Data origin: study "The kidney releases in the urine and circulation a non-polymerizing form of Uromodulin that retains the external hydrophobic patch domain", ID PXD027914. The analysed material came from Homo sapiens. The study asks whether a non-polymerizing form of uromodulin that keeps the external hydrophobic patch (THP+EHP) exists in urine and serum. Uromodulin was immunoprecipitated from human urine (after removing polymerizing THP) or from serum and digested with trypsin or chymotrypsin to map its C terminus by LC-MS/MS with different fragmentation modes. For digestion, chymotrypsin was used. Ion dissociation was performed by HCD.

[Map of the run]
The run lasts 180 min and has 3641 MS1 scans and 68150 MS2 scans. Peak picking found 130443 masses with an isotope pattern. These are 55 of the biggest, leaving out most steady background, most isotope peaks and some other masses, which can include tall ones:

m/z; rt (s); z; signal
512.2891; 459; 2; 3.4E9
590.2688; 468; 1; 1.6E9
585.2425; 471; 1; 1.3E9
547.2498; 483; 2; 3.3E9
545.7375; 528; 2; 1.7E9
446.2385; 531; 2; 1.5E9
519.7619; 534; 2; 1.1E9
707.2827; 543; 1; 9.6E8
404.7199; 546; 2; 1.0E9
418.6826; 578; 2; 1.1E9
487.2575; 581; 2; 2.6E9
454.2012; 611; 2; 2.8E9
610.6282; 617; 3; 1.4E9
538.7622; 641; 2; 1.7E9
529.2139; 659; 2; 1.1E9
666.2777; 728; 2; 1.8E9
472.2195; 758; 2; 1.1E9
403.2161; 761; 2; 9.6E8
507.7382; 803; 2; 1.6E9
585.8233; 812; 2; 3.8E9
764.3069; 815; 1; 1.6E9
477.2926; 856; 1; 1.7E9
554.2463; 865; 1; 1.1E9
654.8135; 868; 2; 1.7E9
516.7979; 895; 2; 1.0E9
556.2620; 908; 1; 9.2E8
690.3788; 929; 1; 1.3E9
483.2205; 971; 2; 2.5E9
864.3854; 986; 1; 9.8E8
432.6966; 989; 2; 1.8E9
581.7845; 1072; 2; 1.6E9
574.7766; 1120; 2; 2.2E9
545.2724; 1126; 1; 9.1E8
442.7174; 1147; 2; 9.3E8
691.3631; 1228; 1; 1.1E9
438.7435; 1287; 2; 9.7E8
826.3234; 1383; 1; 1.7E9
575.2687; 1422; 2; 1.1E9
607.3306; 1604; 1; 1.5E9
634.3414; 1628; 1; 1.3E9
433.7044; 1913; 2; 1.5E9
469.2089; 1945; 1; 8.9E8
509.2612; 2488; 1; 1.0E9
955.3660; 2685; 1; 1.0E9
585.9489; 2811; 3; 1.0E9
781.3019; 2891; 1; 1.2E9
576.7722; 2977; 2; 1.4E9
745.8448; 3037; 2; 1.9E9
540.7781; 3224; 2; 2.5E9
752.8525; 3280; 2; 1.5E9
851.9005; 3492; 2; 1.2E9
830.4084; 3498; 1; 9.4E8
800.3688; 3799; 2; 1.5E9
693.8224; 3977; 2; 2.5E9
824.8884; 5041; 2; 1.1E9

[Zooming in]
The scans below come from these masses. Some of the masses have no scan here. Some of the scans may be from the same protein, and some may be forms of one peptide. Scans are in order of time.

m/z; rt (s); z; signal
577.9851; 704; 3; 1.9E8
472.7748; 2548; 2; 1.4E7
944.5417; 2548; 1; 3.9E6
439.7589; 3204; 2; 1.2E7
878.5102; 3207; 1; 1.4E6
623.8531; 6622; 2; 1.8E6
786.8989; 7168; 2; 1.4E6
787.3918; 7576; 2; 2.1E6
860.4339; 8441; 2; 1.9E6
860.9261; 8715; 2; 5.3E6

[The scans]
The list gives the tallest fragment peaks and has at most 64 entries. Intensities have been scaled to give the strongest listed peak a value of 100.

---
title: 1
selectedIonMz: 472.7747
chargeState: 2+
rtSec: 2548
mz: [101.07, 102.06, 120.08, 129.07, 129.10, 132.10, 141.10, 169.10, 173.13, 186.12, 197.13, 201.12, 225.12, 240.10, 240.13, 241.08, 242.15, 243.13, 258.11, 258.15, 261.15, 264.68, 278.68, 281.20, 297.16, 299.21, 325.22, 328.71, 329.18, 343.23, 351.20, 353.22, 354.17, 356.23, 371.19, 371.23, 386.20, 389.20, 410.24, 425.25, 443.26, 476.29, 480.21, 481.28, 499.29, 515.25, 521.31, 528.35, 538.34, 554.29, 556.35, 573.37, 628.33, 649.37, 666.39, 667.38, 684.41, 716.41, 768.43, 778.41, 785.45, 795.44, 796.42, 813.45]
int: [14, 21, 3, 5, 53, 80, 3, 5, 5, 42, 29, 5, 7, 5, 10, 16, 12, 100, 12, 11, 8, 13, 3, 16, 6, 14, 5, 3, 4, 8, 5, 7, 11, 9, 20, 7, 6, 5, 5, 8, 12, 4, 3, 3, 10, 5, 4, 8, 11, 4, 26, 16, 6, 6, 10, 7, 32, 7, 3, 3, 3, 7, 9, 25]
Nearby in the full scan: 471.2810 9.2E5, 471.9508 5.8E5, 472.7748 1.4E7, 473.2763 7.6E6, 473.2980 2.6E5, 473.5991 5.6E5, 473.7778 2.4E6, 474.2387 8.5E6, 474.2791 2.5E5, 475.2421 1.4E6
Marked peaks: y1 +L at 132.10, y2 +E at 261.15, y3 +Q at 389.20, b2 +GK at 186.12, b3 +L at 299.21, b4 +G at 356.23, b5 +S at 443.26, b6 +L at 556.35, b6²⁺ at 278.68, b7 +Q at 684.41, b8 +E at 813.45, y2-H2O at 243.13, y3-H2O at 371.19, y6-H2O at 628.33, b2-NH3 at 169.10, b3-H2O at 281.20, b5-H2O at 425.25, b6-H2O at 538.34, b7-H2O at 666.39, b7-NH3 at 667.38, b8-H2O at 795.44, b8-NH3 at 796.42, a6 at 528.35, a8 at 785.45, int SL-CO at 173.13, int SL at 201.12, int QE-H2O at 240.10, int LGS-H2O at 240.13, int LQ at 242.15, int QE at 258.11, int LGS at 258.15, int SLQ at 329.18, int LGSL at 371.23, int GSLQ at 386.20, Imm-Q at 101.07, Imm-E at 102.06
Proposed peptide: GKLGSLQEL
Probability: 0.99

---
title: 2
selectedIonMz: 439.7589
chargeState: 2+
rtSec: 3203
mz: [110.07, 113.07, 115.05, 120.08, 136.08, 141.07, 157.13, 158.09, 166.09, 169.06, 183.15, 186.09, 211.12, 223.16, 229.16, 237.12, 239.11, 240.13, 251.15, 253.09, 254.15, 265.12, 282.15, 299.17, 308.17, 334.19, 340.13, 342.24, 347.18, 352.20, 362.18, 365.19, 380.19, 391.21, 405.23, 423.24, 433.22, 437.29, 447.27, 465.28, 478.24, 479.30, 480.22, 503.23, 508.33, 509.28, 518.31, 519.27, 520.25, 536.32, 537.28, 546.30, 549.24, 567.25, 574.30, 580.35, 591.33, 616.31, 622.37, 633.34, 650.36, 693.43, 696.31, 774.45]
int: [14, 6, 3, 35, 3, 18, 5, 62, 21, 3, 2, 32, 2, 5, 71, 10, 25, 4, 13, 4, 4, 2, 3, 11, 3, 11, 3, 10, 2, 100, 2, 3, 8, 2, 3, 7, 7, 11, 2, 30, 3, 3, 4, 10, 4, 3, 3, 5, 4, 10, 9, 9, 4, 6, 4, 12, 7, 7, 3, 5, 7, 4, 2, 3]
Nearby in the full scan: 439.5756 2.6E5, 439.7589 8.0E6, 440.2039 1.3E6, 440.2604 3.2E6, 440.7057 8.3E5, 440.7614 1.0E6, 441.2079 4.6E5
Marked peaks: y2 +PL at 229.16, y3 +L at 342.24, y4 +H at 479.30, y5 +T at 580.35, y6 +I at 693.43, b2 +NA at 186.09, b3 +I at 299.17, b5 +TH at 537.28, b6 +L at 650.36, b2-NH3 at 169.06, b3-NH3 at 282.15, b5-H2O at 519.27, b5-NH3 at 520.25, b6-NH3 at 633.34, a2 at 158.09, a5 at 509.28, a6 at 622.37, int ITH-H2O at 334.19, int ITH at 352.20, int AITH at 423.24, int ITHL at 465.28, Imm-H at 110.07
Proposed peptide: NAITHLPL
Probability: 0.99

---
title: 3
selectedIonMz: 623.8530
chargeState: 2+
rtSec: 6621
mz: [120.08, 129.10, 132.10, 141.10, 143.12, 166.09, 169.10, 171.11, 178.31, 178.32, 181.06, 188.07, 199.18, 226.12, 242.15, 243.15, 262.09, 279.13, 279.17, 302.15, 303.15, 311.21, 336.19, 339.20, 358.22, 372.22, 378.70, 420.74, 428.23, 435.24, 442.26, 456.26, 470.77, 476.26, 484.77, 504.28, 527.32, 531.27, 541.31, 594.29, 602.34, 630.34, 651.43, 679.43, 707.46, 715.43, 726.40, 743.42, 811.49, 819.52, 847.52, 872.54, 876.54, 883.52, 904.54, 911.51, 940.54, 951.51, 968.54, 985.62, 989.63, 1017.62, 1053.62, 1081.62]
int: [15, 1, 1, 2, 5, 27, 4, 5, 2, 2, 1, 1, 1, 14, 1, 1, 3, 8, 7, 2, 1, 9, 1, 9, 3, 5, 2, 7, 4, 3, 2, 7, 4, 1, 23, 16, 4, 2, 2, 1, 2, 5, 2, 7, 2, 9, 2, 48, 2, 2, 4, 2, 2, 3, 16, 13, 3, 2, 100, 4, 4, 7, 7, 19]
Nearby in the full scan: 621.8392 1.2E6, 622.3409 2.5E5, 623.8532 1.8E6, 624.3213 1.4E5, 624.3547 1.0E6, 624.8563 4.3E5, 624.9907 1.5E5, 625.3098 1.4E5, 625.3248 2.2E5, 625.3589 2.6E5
Marked peaks: y1 +F at 166.09, y2 +L at 279.17, y3 +G at 336.19, y5 +PA at 504.28, y8 +RVL at 872.54, y9 +L at 985.62, b2 +NM(+15.99) at 262.09, b4 +LR at 531.27, b5 +V at 630.34, b6 +L at 743.42, b6²⁺ at 372.22, b7²⁺ +P at 420.74, b8 +A at 911.51, b8²⁺ at 456.26, b9 +G at 968.54, b9²⁺ at 484.77, b10 +L at 1081.62, b10²⁺ at 541.31, b6-CH4SO at 679.43, b6-NH3 at 726.40, b8-CH4SO at 847.52, b9-CH4SO at 904.54, b9-NH3 at 951.51, b9-NH3²⁺ at 476.26, b10-CH4SO at 1017.62, a5 at 602.34, a6 at 715.43, a8 at 883.52, a9 at 940.54, a10 at 1053.62, int PA-CO at 141.10, int GL-CO at 143.12, int PA at 169.10, int GL at 171.11, int PAG at 226.12, int AGL at 242.15, int LPAG at 339.20, Imm-F at 120.08
Proposed peptide: NM(+15.99)LRVLPAGLF
Probability: 0.99

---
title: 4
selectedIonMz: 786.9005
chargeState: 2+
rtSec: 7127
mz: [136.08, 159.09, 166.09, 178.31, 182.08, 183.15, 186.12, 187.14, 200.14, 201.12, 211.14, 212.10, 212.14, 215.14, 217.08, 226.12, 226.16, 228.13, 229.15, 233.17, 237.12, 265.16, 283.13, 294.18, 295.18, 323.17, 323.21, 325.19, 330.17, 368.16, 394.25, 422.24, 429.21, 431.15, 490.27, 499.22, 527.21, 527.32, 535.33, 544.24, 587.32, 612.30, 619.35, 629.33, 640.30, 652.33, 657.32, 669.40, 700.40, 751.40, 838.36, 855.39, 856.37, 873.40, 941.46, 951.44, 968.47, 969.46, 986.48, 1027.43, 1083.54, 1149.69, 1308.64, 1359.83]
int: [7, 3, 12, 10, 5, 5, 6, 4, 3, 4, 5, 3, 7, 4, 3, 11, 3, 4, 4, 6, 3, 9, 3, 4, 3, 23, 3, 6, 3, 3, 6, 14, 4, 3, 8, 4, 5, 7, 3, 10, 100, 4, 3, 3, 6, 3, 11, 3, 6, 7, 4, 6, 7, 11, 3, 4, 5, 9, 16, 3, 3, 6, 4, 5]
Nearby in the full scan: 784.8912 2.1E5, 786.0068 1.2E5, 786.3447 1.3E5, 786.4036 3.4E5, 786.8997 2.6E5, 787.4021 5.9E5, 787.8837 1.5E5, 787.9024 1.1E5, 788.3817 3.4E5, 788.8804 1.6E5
Marked peaks: y1 +F at 166.09, y2 +V at 265.16, y4 +PQ at 490.27, y5 +P at 587.32, y6 +L at 700.40, b5 at 544.24, b6 +I at 657.32, b8 +SE at 873.40, b9 +L at 986.48, b10 +P at 1083.54, b12 +PQ at 1308.64, b5-NH3 at 527.21, b6-NH3 at 640.30, b8-H2O at 855.39, b8-NH3 at 856.37, b9-H2O at 968.47, b9-NH3 at 969.46, a2 at 201.12, a6 at 629.33, int LP-CO at 183.15, int NI-CO at 200.14, int LP at 211.14, int SE at 217.08, int PQ at 226.12, int NI at 228.13, int PPQ at 323.17, int PQV at 325.19, int ISE at 330.17, int PPQV at 422.24, int SNNI at 429.21, int DSNN at 431.15
Proposed peptide: LDSNNISELPPQVF
Probability: 0.99

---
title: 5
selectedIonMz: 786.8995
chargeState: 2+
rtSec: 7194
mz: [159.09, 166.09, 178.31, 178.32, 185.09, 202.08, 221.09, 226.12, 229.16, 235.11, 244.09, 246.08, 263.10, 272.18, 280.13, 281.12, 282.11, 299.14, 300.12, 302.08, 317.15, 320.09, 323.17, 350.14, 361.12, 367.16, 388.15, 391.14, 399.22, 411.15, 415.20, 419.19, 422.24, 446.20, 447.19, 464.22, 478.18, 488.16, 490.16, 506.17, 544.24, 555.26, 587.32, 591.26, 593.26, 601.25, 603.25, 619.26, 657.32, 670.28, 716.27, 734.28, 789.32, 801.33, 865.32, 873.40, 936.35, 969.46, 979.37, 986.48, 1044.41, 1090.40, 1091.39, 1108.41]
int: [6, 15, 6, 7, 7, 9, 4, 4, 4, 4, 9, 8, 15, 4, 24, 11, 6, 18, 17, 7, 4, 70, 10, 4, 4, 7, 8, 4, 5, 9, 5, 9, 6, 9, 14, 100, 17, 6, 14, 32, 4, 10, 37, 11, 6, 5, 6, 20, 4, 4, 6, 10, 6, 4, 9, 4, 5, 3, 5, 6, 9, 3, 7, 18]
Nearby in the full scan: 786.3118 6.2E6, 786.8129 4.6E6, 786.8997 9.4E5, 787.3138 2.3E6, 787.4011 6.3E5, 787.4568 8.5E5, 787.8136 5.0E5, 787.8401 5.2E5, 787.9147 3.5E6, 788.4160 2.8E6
Same precursor as scan 4. Shared peaks include scan 4's b5, b6, b8, b9, y1 and y5.
Marked peaks: y1 +F at 166.09, y5 at 587.32, b5 at 544.24, b6 +I at 657.32, b8 +SE at 873.40, b9 +L at 986.48, b9-NH3 at 969.46
Proposed peptide: LDSNNISELPPQVF
Probability: 0.90

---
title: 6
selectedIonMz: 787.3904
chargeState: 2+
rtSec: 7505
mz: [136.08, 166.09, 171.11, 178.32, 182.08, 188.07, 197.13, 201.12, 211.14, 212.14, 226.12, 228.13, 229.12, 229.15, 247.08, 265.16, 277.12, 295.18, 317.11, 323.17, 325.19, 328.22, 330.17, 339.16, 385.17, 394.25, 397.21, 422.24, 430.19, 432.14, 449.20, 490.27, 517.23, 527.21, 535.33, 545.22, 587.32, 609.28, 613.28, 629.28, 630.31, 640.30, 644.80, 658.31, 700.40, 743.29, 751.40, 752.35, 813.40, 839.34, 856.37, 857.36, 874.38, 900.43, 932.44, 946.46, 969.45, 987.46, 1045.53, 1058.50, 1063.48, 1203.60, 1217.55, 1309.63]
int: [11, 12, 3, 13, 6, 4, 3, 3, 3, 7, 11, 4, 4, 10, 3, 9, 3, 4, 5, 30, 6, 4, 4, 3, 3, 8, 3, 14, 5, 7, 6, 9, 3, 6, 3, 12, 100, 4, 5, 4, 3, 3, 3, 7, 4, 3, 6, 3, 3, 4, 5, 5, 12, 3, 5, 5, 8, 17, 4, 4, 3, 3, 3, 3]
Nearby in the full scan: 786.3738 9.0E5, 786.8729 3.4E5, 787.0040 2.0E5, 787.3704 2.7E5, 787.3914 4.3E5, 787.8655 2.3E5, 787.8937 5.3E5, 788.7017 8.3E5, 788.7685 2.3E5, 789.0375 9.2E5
Relative to scan 4, this peptide measures about 0.98 Da heavier. Recurring here: scan 4's y1, y2, y4, y5 and y6. Shifted by that mass: scan 4's b5 to 545.22, b6 to 658.31, b8 to 874.38, b9 to 987.46, b12 to 1309.63.
Marked peaks: y1 +F at 166.09, y2 +V at 265.16, y4 +PQ at 490.27, y5 +P at 587.32, y6 +L at 700.40, b2 +LD at 229.12, b4 +SN at 430.19, b5 +N(+0.98) at 545.22, b6 +I at 658.31, b8 +SE at 874.38, b9 +L at 987.46, b12 +PPQ at 1309.63, b5-H2O at 527.21, b6-H2O at 640.30, b8-H2O at 856.37, b8-NH3 at 857.36, b9-H2O at 969.45, a2 at 201.12, a5 at 517.23, a6 at 630.31, int LP at 211.14, int PQ at 226.12, int QV at 228.13, int DSN at 317.11, int PPQ at 323.17, int PQV at 325.19, int ISE at 330.17, int PPQV at 422.24, int DSNN(+0.98) at 432.14
Proposed peptide: LDSNN(+0.98)ISELPPQVF
Probability: 0.95

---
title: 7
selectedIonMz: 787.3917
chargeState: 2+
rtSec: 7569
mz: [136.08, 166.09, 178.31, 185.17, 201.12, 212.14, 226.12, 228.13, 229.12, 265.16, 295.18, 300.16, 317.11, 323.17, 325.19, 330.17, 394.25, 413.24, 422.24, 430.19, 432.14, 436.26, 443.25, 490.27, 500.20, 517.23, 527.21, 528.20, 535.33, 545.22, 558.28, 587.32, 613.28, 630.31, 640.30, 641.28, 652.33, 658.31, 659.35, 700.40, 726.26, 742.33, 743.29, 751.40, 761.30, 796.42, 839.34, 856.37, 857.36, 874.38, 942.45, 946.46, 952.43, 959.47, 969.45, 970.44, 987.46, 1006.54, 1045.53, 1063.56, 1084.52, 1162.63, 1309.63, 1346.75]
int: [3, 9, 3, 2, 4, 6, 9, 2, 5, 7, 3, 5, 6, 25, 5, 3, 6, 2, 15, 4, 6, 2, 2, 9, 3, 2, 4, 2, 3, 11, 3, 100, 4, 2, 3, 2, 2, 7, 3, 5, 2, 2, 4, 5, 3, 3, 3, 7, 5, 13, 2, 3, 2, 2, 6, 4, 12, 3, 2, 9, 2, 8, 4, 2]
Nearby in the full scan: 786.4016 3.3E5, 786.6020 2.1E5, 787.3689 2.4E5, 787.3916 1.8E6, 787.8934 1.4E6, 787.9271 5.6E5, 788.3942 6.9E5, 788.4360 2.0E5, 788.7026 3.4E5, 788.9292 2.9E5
The same precursor as scan 6. Recurring here: scan 6's b8, b9, b12, y1, y2, y4, y5 and y6.
Marked peaks: y1 +F at 166.09, y2 +V at 265.16, y4 +PQ at 490.27, y5 +P at 587.32, y6 +L at 700.40, b2 +LD at 229.12, b4 +SN at 430.19, b5 +N(+0.98) at 545.22, b6 +I at 658.31, b8 +SE at 874.38, b9 +L at 987.46, b10 +P at 1084.52, b12 +PQ at 1309.63, b5-H2O at 527.21, b5-NH3 at 528.20, b6-H2O at 640.30, b6-NH3 at 641.28, b8-H2O at 856.37, b8-NH3 at 857.36, b9-H2O at 969.45, b9-NH3 at 970.44, a2 at 201.12, a5 at 517.23, a6 at 630.31, a9 at 959.47, int PQ at 226.12, int QV at 228.13, int DSN at 317.11, int PPQ at 323.17, int PQV at 325.19, int ISE at 330.17, int PPQV at 422.24, int DSNN(+0.98) at 432.14, int LPPQ at 436.26, int ISEL at 443.25
Proposed peptide: LDSNN(+0.98)ISELPPQVF
Probability: 0.90
Lower-ranked matches: LDSN(+0.98)NISELPPQVF (confidence 0.05)
Localization is not certain.

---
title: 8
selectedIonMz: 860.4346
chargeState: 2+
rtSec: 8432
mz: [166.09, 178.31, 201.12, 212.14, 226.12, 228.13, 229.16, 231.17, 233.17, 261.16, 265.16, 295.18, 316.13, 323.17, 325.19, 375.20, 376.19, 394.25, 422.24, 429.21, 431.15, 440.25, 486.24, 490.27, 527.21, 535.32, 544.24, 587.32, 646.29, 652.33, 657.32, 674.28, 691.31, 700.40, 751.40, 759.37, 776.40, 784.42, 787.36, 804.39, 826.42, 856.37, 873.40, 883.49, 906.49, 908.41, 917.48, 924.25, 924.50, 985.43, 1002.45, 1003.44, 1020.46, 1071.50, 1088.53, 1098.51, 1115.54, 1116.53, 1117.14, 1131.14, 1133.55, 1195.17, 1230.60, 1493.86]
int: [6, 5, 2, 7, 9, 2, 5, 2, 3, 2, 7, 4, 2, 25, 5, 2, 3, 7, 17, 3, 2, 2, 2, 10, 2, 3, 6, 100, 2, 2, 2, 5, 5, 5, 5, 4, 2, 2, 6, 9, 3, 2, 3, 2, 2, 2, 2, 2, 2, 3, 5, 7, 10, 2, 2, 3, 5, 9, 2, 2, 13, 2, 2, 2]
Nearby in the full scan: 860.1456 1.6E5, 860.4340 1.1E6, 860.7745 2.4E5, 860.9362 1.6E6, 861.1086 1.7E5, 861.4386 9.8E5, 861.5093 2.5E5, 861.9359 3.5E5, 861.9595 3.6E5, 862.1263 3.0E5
Compared with scan 4, this peptide measures about 147.07 Da heavier. Recurring here: scan 4's y1, y2, y4, y5 and y6. Shifted by that mass: that scan's b5 to 691.31 (b6 here), b6 to 804.39 (b7 here), b8 to 1020.46 (b9 here), b9 to 1133.55 (b10 here), b10 to 1230.60 (b11 here).
Marked peaks: y1 +F at 166.09, y2 +V at 265.16, y4 +PQ at 490.27, y5 +P at 587.32, y6 +L at 700.40, b2 +FL at 261.16, b3 +D at 376.19, b6 +SNN at 691.31, b7 +I at 804.39, b9 +SE at 1020.46, b10 +L at 1133.55, b11 +P at 1230.60, y3-H2O at 375.20, b6-NH3 at 674.28, b7-NH3 at 787.36, b9-H2O at 1002.45, b9-NH3 at 1003.44, b10-H2O at 1115.54, b10-NH3 at 1116.53, a2 at 233.17, a7 at 776.40, int IS at 201.12, int PQ at 226.12, int NI at 228.13, int SNN at 316.13, int PPQ at 323.17, int PQV at 325.19, int PPQV at 422.24, int SNNI at 429.21, int DSNN at 431.15
Proposed peptide: FLDSNNISELPPQVF
Probability: 0.99

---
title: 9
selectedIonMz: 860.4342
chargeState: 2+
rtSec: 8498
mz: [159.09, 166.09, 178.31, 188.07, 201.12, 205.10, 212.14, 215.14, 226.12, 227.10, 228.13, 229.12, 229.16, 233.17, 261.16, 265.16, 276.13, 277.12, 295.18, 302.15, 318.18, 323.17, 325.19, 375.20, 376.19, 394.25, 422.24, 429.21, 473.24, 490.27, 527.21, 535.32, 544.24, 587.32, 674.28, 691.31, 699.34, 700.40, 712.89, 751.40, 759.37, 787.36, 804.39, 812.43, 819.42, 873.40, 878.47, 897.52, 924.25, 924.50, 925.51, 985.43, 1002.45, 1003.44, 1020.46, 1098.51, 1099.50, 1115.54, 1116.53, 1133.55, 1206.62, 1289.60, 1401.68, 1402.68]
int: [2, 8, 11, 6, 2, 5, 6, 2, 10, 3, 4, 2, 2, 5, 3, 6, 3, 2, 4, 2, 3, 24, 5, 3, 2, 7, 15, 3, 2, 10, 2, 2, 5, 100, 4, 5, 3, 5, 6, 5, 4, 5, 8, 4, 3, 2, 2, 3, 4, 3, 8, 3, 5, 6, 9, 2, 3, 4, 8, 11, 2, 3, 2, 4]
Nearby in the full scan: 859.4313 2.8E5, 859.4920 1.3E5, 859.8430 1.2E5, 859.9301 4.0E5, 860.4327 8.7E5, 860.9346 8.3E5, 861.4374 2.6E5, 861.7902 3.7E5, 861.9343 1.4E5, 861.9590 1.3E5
The same precursor as scan 8. Recurring here: scan 8's b7, b9, b10, y1, y2, y4, y5 and y6.
Marked peaks: y1 +F at 166.09, y2 +V at 265.16, y4 +PQ at 490.27, y5 +P at 587.32, y6 +L at 700.40, b2 +FL at 261.16, b3 +D at 376.19, b6 +SNN at 691.31, b7 +I at 804.39, b9 +SE at 1020.46, b10 +L at 1133.55, y3-H2O at 375.20, y4-NH3 at 473.24, y7-NH3 at 812.43, b6-NH3 at 674.28, b7-NH3 at 787.36, b9-H2O at 1002.45, b9-NH3 at 1003.44, b10-H2O at 1115.54, b10-NH3 at 1116.53, a2 at 233.17, int IS at 201.12, int PQ at 226.12, int NI at 228.13, int LD at 229.12, int PPQ at 323.17, int PQV at 325.19, int PPQV at 422.24, int SNNI at 429.21
Proposed peptide: FLDSNNISELPPQVF
Probability: 0.99

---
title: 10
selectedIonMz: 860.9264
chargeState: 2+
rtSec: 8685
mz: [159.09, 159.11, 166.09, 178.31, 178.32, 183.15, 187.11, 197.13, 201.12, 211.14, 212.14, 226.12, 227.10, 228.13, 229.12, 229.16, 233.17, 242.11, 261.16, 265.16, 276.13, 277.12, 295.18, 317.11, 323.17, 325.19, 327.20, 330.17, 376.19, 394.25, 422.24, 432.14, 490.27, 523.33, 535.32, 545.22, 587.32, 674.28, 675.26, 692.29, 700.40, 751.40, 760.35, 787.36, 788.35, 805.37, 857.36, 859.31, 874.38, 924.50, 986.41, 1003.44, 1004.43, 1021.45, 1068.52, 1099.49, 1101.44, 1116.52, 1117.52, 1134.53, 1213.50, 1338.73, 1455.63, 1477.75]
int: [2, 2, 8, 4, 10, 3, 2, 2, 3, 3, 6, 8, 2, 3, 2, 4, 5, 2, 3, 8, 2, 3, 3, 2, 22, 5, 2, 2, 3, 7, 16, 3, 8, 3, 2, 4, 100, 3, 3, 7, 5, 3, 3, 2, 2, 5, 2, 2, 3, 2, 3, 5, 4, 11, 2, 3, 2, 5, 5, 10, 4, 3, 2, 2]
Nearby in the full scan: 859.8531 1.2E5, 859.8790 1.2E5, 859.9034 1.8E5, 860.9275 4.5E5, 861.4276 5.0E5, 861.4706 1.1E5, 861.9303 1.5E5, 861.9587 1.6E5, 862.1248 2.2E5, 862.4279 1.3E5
Compared with scan 8, this peptide measures about 0.98 Da heavier. Recurring here: scan 8's b2, b3, y1, y2, y4, y5 and y6. Moved by the same mass: scan 8's b6 to 692.29, b7 to 805.37, b9 to 1021.45, b10 to 1134.53.
Marked peaks: y1 +F at 166.09, y2 +V at 265.16, y4 +PQ at 490.27, y5 +P at 587.32, y6 +L at 700.40, b2 +FL at 261.16, b3 +D at 376.19, b6 +SN(+0.98)N at 692.29, b7 +I at 805.37, b9 +SE at 1021.45, b10 +L at 1134.53, b6-H2O at 674.28, b6-NH3 at 675.26, b7-H2O at 787.36, b7-NH3 at 788.35, b9-H2O at 1003.44, b9-NH3 at 1004.43, b10-H2O at 1116.52, b10-NH3 at 1117.52, a2 at 233.17, int LP-CO at 183.15, int IS at 201.12, int LP at 211.14, int PQ at 226.12, int NI at 228.13, int LD at 229.12, int SN(+0.98)N at 317.11, int PPQ at 323.17, int PQV at 325.19, int ISE at 330.17, int PPQV at 422.24, int DSN(+0.98)N at 432.14
Proposed peptide: FLDSN(+0.98)NISELPPQVF
Probability: 0.50
Lower-ranked matches: FLDSNN(+0.98)ISELPPQVF (confidence 0.45)
Localization is not certain.

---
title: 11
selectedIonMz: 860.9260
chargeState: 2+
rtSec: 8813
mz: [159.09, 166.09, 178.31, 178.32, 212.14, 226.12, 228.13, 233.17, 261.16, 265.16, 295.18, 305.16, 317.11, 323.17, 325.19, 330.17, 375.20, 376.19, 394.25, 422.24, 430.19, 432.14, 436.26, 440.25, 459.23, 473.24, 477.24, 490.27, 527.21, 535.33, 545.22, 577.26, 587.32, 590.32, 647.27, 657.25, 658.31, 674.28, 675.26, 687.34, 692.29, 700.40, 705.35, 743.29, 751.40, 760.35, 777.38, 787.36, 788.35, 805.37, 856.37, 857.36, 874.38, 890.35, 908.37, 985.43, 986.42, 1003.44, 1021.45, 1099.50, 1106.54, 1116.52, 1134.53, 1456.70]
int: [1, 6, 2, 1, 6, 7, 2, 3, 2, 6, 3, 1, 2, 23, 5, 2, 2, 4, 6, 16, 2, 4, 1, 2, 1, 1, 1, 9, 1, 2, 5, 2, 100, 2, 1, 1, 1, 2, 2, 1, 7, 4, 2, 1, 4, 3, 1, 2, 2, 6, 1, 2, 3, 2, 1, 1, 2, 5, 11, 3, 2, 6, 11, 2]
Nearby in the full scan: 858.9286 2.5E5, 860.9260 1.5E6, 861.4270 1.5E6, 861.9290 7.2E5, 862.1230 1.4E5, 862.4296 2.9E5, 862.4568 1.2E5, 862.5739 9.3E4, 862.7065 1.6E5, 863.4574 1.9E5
Compared with scan 8, the neutral mass is about 0.98 Da heavier. The peaks in common include that scan's b2, b3, y1, y2, y4, y5 and y6. Moved by the same mass: that scan's b6 to 692.29, b7 to 805.37, b9 to 1021.45, b10 to 1134.53.
Marked peaks: y1 +F at 166.09, y2 +V at 265.16, y4 +PQ at 490.27, y5 +P at 587.32, y6 +L at 700.40, b2 +FL at 261.16, b3 +D at 376.19, b5 +SN at 577.26, b6 +N(+0.98) at 692.29, b7 +I at 805.37, b9 +SE at 1021.45, b10 +L at 1134.53, b13 +PPQ at 1456.70, y3-H2O at 375.20, y4-NH3 at 473.24, b6-H2O at 674.28, b6-NH3 at 675.26, b7-H2O at 787.36, b7-NH3 at 788.35, b9-H2O at 1003.44, b10-H2O at 1116.52, a2 at 233.17, a7 at 777.38, a10 at 1106.54, int PQ at 226.12, int QV at 228.13, int DSN at 317.11, int PPQ at 323.17, int PQV at 325.19, int ISE at 330.17, int PPQV at 422.24, int LDSN at 430.19, int DSNN(+0.98) at 432.14, int LPPQ at 436.26
Proposed peptide: FLDSNN(+0.98)ISELPPQVF
Probability: 0.90
Lower-ranked matches: FLDSN(+0.98)NISELPPQVF (confidence 0.05)
Localization is not certain.

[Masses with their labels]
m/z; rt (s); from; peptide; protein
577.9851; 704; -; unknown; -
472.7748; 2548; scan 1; GKLGSLQEL; CPN2
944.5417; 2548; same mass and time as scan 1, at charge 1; GKLGSLQEL; CPN2
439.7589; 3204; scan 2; NAITHLPL; CPN2
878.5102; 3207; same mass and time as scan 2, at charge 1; NAITHLPL; CPN2
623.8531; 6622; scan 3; NM(+15.99)LRVLPAGLF; CPN2
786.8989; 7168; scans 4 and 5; LDSNNISELPPQVF; CPN2
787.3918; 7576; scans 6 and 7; LDSNN(+0.98)ISELPPQVF; CPN2
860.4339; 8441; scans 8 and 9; FLDSNNISELPPQVF; CPN2
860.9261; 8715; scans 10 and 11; FLDSNN(+0.98)ISELPPQVF (site uncertain); CPN2

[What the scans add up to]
- Scans 1, 2, 3, 4, 5, 6, 7, 8, 9, 10 and 11: 5 peptides of Carboxypeptidase N subunit 2 (CPN2, P22792). These scans cover residues 214-237, 251-258 and 275-285 of its 545 residues.